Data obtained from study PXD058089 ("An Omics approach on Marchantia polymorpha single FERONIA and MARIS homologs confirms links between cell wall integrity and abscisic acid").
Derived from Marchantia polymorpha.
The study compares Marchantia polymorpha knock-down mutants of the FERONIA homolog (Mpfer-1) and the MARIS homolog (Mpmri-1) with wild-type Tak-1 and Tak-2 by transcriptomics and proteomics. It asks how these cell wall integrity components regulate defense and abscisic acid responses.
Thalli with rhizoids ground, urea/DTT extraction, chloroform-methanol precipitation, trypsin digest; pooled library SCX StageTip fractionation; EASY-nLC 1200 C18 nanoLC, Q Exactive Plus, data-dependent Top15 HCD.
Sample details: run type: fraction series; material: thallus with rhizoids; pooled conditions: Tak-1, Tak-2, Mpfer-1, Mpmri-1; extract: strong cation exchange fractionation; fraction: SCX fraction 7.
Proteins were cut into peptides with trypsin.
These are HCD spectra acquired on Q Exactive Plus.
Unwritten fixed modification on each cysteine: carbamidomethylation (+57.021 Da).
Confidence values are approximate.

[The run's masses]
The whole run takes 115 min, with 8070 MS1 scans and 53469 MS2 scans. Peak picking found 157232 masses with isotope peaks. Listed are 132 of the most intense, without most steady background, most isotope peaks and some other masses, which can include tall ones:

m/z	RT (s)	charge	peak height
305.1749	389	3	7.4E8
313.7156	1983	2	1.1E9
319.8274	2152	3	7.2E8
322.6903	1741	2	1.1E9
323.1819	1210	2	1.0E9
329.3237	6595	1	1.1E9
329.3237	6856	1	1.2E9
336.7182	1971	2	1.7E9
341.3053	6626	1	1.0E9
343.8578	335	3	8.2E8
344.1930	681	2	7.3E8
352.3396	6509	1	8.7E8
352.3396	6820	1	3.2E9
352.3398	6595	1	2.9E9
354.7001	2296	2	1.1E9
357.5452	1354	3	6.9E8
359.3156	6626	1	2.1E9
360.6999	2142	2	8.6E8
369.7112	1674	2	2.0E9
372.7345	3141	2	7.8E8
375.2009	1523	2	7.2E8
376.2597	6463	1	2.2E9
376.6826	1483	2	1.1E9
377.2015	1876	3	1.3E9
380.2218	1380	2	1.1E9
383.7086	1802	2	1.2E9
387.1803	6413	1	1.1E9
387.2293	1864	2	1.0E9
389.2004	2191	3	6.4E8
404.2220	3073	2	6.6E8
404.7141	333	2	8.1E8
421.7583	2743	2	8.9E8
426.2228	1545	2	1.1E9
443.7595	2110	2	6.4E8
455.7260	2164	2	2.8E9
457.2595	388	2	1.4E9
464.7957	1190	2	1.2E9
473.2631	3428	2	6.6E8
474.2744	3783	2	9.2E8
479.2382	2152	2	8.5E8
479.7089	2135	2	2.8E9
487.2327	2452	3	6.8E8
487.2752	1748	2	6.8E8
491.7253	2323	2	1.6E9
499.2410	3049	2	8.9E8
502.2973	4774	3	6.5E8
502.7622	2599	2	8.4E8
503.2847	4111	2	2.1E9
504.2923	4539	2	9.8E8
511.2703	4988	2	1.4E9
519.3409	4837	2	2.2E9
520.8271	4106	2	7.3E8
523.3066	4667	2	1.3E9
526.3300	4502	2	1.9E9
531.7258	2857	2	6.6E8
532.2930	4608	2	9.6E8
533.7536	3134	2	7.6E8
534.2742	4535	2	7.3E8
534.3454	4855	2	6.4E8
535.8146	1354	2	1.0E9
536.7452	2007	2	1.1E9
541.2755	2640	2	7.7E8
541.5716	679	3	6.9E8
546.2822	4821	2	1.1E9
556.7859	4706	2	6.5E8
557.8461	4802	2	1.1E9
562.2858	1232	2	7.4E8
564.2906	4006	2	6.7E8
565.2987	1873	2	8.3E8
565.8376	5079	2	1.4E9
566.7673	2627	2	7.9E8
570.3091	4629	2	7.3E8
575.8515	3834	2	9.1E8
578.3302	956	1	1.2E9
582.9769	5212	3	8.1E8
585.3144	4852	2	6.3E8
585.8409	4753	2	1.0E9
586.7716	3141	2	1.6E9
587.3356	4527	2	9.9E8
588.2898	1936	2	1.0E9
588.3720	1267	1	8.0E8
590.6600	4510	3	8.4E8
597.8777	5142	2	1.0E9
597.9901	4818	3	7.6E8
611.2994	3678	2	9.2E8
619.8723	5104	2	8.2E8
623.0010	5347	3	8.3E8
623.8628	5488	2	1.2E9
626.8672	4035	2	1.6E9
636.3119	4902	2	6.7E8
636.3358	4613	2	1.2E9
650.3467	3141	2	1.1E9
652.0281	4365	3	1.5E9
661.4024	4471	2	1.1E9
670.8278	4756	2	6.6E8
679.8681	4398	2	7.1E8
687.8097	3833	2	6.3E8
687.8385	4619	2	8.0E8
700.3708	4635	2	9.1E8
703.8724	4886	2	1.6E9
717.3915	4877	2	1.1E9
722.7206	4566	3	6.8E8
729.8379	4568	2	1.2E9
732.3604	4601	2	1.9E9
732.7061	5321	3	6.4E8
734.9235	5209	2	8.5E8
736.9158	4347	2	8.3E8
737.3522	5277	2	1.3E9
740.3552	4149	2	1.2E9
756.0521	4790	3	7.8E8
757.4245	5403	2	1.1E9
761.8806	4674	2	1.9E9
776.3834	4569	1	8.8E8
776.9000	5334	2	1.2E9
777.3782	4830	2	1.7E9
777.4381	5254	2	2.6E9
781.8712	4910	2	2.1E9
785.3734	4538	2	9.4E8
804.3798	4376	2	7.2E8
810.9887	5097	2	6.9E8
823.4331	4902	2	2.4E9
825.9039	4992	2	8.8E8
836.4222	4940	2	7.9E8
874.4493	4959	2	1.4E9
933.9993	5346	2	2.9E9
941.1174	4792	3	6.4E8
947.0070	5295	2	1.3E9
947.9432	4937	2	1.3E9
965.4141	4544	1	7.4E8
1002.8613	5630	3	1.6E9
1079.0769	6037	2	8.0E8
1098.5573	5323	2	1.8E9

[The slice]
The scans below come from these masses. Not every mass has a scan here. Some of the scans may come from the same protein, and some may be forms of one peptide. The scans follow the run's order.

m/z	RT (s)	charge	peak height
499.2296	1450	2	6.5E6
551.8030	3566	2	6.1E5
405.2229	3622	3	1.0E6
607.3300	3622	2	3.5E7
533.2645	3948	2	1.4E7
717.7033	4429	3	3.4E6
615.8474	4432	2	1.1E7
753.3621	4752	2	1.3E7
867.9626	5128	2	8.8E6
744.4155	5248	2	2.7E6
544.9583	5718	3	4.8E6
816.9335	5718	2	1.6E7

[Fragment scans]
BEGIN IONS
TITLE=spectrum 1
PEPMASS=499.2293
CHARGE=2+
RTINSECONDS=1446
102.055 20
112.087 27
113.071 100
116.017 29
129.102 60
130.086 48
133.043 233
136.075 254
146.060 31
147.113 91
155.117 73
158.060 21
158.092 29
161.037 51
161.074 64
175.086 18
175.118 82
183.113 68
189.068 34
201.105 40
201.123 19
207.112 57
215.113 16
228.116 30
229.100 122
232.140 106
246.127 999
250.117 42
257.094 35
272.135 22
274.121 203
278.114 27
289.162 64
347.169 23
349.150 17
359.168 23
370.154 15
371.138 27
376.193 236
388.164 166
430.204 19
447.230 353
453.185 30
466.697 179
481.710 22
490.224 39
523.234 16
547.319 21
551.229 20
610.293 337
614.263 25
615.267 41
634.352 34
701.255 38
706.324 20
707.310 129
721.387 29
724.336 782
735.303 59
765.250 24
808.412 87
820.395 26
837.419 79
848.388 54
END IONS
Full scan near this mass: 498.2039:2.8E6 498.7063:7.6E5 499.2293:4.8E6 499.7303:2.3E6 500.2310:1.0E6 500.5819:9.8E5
Peak labels:
246.13	a2
724.34	y7
447.23	y5
610.29	y6
136.08	imm(Y)
376.19	y4
133.04	a1
274.12	b2
388.16	b3
707.31	y7-NH3
232.14	y2
175.12	y1
837.42	y8
289.16	y3
250.12	int(NY-CO)
490.22	p-H2O 2+
158.09	y1-NH3
112.09	imm(R-NH3)
278.11	int(NY)
371.14	b3-NH3
820.40	y8-NH3
359.17	y4-NH3
272.14	y3-NH3
706.32	y7-H2O
551.23	b4
430.20	y5-NH3
349.15	int(NYA)
215.11	y2-NH3
523.23	a4
370.15	b3-H2O
Hits:
* CLNYASGGR (near certain)

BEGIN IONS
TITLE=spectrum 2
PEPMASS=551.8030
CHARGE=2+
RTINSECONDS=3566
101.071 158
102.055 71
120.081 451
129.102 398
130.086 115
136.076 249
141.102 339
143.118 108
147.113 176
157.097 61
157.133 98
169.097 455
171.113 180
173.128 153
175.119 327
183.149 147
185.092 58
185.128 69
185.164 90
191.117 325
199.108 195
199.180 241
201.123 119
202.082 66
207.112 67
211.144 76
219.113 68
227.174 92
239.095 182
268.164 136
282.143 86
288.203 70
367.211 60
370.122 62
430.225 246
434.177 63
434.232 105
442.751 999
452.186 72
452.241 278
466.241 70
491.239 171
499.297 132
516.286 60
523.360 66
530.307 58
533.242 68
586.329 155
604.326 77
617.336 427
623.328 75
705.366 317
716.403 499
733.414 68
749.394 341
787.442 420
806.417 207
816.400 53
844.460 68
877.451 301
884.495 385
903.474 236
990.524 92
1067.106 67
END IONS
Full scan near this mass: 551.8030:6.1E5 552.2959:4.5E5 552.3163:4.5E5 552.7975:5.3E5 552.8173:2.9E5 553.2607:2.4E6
Peak labels:
442.75	y8 2+
716.40	y6
120.08	imm(F)
617.34	y5
787.44	y7
884.50	y8
175.12	y1
191.12	a2
101.07	imm(Q)
268.16	int(PAV)
219.11	b2
516.29	y9 2+
530.31	y4
Hits:
* AFPAVSNLQR (near certain)

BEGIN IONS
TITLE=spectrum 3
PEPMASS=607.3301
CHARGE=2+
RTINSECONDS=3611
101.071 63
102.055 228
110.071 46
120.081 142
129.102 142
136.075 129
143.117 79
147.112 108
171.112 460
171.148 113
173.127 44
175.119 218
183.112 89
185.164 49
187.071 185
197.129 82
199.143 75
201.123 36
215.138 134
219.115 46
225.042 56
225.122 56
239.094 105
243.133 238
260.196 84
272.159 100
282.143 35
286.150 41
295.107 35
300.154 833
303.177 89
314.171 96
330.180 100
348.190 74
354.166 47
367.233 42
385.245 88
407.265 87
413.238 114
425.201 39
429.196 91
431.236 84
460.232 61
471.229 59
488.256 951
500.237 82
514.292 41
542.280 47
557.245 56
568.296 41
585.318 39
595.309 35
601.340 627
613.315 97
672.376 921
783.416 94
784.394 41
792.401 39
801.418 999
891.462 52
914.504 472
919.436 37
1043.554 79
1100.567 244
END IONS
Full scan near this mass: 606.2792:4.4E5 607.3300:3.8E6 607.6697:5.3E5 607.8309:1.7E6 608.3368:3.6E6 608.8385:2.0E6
Peak labels:
801.42	y7
488.26	y4
672.38	y6
300.15	b3
601.34	y5
914.50	y8
171.11	b2
1100.57	y10
243.13	int(EL)
102.06	imm(E)
175.12	y1
187.07	int(GE)
215.14	int(EL-CO)
413.24	b4
272.16	a3
613.32	b6
314.17	int(LEA)
783.42	b8
429.20	int(GELE)
303.18	y2
385.25	a4
431.24	y3
143.12	a2
1043.55	y9
101.07	imm(Q)
471.23	y4-NH3
225.12	int(EL-H2O)
542.28	b5
784.39	y7-NH3
286.15	y2-NH3
585.32	a6
595.31	b6-H2O
282.14	b3-H2O
Hits:
* LGELEALGQQR (near certain)

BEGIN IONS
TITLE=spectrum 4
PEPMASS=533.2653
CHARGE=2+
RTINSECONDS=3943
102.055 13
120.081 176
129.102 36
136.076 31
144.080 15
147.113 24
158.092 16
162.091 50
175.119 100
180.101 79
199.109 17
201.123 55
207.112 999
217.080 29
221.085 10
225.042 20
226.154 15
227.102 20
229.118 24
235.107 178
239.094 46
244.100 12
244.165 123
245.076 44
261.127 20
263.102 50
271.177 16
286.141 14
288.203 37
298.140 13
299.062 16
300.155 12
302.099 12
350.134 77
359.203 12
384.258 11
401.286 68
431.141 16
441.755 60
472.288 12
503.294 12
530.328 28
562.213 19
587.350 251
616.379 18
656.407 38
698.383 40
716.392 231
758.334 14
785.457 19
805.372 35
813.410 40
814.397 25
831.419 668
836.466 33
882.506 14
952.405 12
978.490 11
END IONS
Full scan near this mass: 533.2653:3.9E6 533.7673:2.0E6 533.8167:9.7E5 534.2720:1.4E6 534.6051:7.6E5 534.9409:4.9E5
Peak labels:
207.11	a2
831.42	y7
587.35	y5
716.39	y6
235.11	b2
120.08	imm(F)
175.12	y1
350.13	b3
401.29	y3
263.10	int(FD)
245.08	int(DE)
813.41	y7-H2O
698.38	y6-H2O
288.20	y2
217.08	int(DE-CO)
530.33	y4
814.40	y7-NH3
431.14	int(DEGE)
158.09	y1-NH3
271.18	y2-NH3
102.06	imm(E)
300.16	int(GEL)
302.10	int(DEG)
978.49	y8
384.26	y3-NH3
Hits:
* SFDEGELLR (near certain)
Likely co-fragmented peptide: LAPEAILPSR [z=2] - y3 359.20, y4 472.29, y6 656.41, y8 882.51

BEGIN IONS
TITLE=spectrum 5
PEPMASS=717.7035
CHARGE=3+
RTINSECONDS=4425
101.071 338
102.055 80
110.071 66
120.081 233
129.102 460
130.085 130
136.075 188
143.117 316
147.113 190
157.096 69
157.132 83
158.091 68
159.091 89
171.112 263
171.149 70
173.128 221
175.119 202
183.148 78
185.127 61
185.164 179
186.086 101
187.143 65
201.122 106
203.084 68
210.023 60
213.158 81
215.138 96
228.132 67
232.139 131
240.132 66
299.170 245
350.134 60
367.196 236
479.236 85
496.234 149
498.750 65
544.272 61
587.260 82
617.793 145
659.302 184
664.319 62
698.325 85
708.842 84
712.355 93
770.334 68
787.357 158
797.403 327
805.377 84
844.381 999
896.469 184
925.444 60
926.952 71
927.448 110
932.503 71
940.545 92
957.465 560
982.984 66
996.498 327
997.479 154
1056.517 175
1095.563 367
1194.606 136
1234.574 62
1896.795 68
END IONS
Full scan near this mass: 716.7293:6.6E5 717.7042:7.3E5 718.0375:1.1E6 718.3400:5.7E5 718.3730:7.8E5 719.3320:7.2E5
Peak labels:
844.38	y7
957.47	y8
129.10	y1-H2O
1095.56	b10
101.07	imm(Q)
996.50	b9
143.12	a2
171.11	b2
299.17	b3
367.20	y3
147.11	y1
136.08	imm(Y)
659.30	y5
185.16	int(VI-CO)
1056.52	y9
787.36	y6
496.23	y4
130.09	y1-NH3
186.09	int(GQ)
479.24	y8 2+
213.16	int(VI)
102.06	imm(E)
770.33	y6-NH3
158.09	int(GQ-CO)
228.13	int(VQ)
498.75	b9 2+
350.13	int(YEG)
Hits:
* AVQPIKDEDVVIGQYEGYK (near certain)

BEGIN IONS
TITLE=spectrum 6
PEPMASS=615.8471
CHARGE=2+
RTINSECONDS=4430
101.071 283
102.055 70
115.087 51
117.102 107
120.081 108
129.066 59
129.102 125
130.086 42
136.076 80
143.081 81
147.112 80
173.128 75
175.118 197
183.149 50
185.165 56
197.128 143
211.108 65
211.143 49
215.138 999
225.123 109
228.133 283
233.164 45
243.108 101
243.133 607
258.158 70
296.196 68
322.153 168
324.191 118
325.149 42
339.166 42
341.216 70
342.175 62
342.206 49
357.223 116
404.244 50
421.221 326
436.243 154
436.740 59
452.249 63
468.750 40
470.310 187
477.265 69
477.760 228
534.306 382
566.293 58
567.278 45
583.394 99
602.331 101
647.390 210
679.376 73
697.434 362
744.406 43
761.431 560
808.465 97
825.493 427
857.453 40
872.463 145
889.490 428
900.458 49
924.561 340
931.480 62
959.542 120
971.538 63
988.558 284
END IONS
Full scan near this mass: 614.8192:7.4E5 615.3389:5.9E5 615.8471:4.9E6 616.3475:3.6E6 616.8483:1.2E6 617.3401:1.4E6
Peak labels:
215.14	a2
243.13	b2
761.43	y6
889.49	y7
825.49	y7-CH4SO
534.31	y4
697.43	y6-CH4SO
924.56	y8-CH4SO
421.22	y3
988.56	y8
228.13	int(VQ)
101.07	imm(Q)
647.39	y5
175.12	y1
470.31	y4-CH4SO
322.15	y2
872.46	y7-NH3
324.19	b3-H2O
357.22	y3-CH4SO
225.12	b2-H2O
243.11	int(QN)
583.39	y5-CH4SO
679.38	b6-H2O
341.22	int(IVQ)
102.06	a1
258.16	y2-CH4SO
452.25	b4-H2O
971.54	y8-NH3
342.18	int(VQN)
436.74	y7-NH3 2+
566.29	b5-H2O
567.28	b5-NH3
744.41	y6-NH3
Hits:
* EIVQNLLVM(+15.99)R (near certain)

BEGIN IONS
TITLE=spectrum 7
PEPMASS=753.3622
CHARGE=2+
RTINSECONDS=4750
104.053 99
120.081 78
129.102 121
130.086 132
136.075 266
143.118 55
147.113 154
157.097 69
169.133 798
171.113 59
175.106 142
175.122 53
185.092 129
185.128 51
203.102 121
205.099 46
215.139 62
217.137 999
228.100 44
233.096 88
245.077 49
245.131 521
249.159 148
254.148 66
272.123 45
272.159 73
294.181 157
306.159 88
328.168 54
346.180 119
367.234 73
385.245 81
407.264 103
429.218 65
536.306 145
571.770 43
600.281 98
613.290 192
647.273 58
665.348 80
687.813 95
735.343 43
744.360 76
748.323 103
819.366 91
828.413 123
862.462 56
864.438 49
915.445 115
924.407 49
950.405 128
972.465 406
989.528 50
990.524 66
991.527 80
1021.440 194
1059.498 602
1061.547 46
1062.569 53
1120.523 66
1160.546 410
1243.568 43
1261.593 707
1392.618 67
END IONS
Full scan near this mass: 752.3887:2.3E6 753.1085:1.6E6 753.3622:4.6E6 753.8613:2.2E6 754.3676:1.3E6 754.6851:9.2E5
Peak labels:
217.14	a2
1261.59	y11
1059.50	y9
245.13	b2
1160.55	y10
972.47	y8
136.08	imm(Y)
294.18	y2
147.11	y1
536.31	y4
175.11	int(TT-CO)
130.09	y1-NH3
185.09	int(TT-H2O)
828.41	y6
203.10	int(TT)
129.10	y1-H2O
346.18	b3
915.45	y7
407.26	y3
104.05	imm(M)
687.81	y12-H2O 2+
233.10	int(MT)
665.35	y5
120.08	imm(F)
744.36	p-H2O 2+
429.22	b4-H2O
328.17	b3-H2O
205.10	int(MT-CO)
571.77	y10-H2O 2+
Hits:
* LMTTSGSYEELFK (near certain)

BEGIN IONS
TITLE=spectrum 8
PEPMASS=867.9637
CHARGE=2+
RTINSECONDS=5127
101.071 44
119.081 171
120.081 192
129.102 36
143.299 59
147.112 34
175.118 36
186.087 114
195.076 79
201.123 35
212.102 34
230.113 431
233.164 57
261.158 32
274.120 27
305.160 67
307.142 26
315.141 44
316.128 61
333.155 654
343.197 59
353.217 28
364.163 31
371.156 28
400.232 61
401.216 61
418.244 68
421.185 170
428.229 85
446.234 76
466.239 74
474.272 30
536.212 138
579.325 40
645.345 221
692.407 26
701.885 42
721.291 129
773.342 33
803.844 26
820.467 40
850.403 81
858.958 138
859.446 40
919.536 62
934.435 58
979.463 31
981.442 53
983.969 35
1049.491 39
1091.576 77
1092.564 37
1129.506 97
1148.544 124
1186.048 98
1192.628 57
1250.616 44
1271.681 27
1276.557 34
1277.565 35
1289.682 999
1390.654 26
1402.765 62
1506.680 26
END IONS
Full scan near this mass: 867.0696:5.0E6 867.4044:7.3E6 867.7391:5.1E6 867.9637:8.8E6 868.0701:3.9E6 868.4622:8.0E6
Peak labels:
1289.68	y12
333.16	b3
645.35	y12 2+
120.08	imm(F)
858.96	p-H2O 2+
186.09	b2
428.23	b4-H2O
1091.58	y10
446.23	b4
466.24	y4
418.24	a4
305.16	a3
919.54	y8
1402.77	y13
316.13	b3-NH3
1192.63	y11
233.16	int(FI-CO)
101.07	a1
315.14	b3-H2O
701.89	y13 2+
859.45	p-NH3 2+
820.47	y7
579.33	y5
175.12	y1
261.16	int(FI)
371.16	int(PTGD)
1271.68	y12-H2O
692.41	y6
Hits:
* QGFIPTGDVQIIGYAR (near certain)

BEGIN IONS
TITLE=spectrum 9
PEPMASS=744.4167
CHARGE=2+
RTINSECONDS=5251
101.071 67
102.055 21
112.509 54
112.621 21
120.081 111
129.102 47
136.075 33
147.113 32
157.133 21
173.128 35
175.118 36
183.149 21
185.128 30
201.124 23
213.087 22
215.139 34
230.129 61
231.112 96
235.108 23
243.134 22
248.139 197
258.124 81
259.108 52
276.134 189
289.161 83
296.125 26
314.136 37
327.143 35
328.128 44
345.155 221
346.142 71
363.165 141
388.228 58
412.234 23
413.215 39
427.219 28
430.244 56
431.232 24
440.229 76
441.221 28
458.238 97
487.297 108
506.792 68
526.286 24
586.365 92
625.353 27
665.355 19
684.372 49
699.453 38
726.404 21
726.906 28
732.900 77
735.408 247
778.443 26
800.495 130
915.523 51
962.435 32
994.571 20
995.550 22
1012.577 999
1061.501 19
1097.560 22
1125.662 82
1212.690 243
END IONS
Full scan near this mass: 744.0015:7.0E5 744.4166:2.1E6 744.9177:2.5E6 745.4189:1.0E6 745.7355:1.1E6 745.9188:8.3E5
Peak labels:
1012.58	y10
735.41	p-H2O 2+
1212.69	y12
345.16	b3-H2O
248.14	a2
276.13	b2
363.17	b3
800.50	y8
120.08	imm(F)
487.30	y5
458.24	b4-H2O
586.37	y6
289.16	y3
1125.66	y11
258.12	b2-H2O
346.14	b3-NH3
506.79	y10 2+
101.07	a1
388.23	y4
259.11	b2-NH3
915.52	y9
699.45	y7
314.14	int(PDT)
175.12	y1
173.13	int(SL-CO)
215.14	int(TL)
427.22	int(LPDT)
625.35	int(PDTLVV)
296.13	int(PDT-H2O)
526.29	int(PDTLV)
201.12	int(SL)
235.11	int(FS)
995.55	y10-NH3
213.09	int(PD)
994.57	y10-H2O
Hits:
* QFSLPDTLVVVGGR (near certain)

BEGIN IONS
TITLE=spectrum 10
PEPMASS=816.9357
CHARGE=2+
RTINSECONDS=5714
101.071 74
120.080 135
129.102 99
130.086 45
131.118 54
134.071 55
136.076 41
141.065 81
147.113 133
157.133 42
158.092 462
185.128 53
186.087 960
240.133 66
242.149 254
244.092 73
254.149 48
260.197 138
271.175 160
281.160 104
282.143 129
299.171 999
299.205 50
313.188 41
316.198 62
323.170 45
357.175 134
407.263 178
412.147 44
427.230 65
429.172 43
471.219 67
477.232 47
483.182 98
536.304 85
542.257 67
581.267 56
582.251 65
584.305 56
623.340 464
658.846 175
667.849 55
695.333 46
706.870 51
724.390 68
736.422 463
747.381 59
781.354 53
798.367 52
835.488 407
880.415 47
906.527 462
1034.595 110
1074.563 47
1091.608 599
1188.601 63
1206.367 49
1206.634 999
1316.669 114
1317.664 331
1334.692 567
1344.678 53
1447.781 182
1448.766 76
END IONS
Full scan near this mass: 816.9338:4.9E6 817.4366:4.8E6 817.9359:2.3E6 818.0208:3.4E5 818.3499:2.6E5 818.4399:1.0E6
Peak labels:
299.17	b3
1206.63	y11
186.09	b2
1091.61	y10
1334.69	y12
623.34	y5
736.42	y6
158.09	a2
906.53	y8
835.49	y7
1317.66	y12-NH3
242.15	int(LQ)
1447.78	y13
407.26	y3
658.85	y12-H2O 2+
271.18	a3
260.20	y2
120.08	imm(F)
357.18	int(LQD)
147.11	y1
282.14	b3-NH3
1316.67	y12-H2O
1034.60	y9
281.16	b3-H2O
129.10	y1-H2O
536.30	y4
101.07	imm(Q)
244.09	int(QD)
724.39	y13 2+
542.26	b5
427.23	b4
582.25	b6-NH3
581.27	b6-H2O
667.85	y12 2+
185.13	int(AL)
781.35	b8-NH3
798.37	b8
880.42	b9-NH3
477.23	int(ISEF)
130.09	y1-NH3
429.17	int(QDGQ)
157.13	int(AL-CO)
313.19	int(ALQ)
Hits:
* NALQDGQAVISEFLK (near certain)

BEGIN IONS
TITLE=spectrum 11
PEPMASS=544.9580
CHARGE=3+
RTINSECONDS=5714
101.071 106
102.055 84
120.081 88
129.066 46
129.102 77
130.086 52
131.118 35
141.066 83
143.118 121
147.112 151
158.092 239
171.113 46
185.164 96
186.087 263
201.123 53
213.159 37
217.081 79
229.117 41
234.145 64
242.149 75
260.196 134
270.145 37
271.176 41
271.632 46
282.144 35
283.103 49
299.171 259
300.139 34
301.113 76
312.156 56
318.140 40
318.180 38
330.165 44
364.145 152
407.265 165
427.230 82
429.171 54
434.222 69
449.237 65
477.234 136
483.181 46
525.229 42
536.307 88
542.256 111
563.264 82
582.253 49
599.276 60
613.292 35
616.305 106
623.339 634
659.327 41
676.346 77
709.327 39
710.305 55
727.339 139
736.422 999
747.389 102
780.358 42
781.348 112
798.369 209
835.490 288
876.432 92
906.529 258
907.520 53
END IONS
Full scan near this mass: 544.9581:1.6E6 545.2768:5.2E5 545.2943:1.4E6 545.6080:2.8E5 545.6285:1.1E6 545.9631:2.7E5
The same neutral mass as scan 10, in a different charge state and at about the same time. Recurring here: that scan's y1, y2, y3, y4, y5, y6, y7 and y8.
Peak labels:
736.42	y6
623.34	y5
835.49	y7
186.09	b2
299.17	b3
906.53	y8
158.09	a2
798.37	b8
407.27	y3
147.11	y1
727.34	b7
477.23	int(ISEF)
260.20	y2
143.12	int(AV-CO)
781.35	b8-NH3
542.26	b5
101.07	imm(Q)
185.16	int(VI-CO)
536.31	y4
120.08	imm(F)
102.06	imm(E)
427.23	b4
217.08	int(SE)
129.10	y1-H2O
301.11	int(QDG)
242.15	int(LQ)
599.28	b6
312.16	int(ISE-H2O)
710.31	b7-NH3
429.17	int(QDGQ)
201.12	int(IS)
130.09	y1-NH3
582.25	b6-NH3
171.11	int(AV)
330.17	int(ISE)
780.36	b8-H2O
525.23	b5-NH3
271.18	a3
709.33	b7-H2O
213.16	int(VI)
282.14	b3-NH3
Hits:
* NALQDGQAVISEFLK (near certain)

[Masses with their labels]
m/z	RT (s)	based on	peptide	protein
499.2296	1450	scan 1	CLNYASGGR	Glucose-6-phosphate 1-dehydrogenase (A0A176VET3)
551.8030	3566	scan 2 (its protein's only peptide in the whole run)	AFPAVSNLQR	Zeta toxin domain-containing protein (A0AAF6B2B9) (rests on one peptide)
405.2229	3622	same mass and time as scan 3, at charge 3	LGELEALGQQR	BRO1 domain-containing protein (A0AAF6B155)
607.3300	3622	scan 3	LGELEALGQQR	BRO1 domain-containing protein (A0AAF6B155)
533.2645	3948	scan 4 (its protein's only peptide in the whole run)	SFDEGELLR	GATA (rests on one peptide)
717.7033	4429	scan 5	AVQPIKDEDVVIGQYEGYK	Glucose-6-phosphate 1-dehydrogenase (A0A176VET3)
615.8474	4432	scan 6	EIVQNLLVM(+15.99)R	Glucose-6-phosphate 1-dehydrogenase (A0A176VET3)
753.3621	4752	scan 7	LMTTSGSYEELFK	BRO1 domain-containing protein (A0AAF6B155)
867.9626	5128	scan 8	QGFIPTGDVQIIGYAR	Glucose-6-phosphate 1-dehydrogenase (A0A176VET3)
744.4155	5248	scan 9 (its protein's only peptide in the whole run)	QFSLPDTLVVVGGR	Alpha/beta hydrolase fold-3 domain-containing protein (A0A176WMT4) (rests on one peptide)
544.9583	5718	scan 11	NALQDGQAVISEFLK	Glucose-6-phosphate 1-dehydrogenase (A0A176VET3)
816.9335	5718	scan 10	NALQDGQAVISEFLK	Glucose-6-phosphate 1-dehydrogenase (A0A176VET3)

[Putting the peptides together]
- Scans 1, 5, 6, 8, 10 and 11: 5 peptides of Glucose-6-phosphate 1-dehydrogenase (AXG93_4273s1020, A0A176VET3). These scans cover residues 69-84, 105-119, 227-236, 315-333 and 490-498 of its 584 residues.
- Scans 3 and 7: 2 peptides of BRO1 domain-containing protein (Mp_3g15580, A0AAF6B155). These scans cover residues 567-577 and 597-609 of its 894 residues.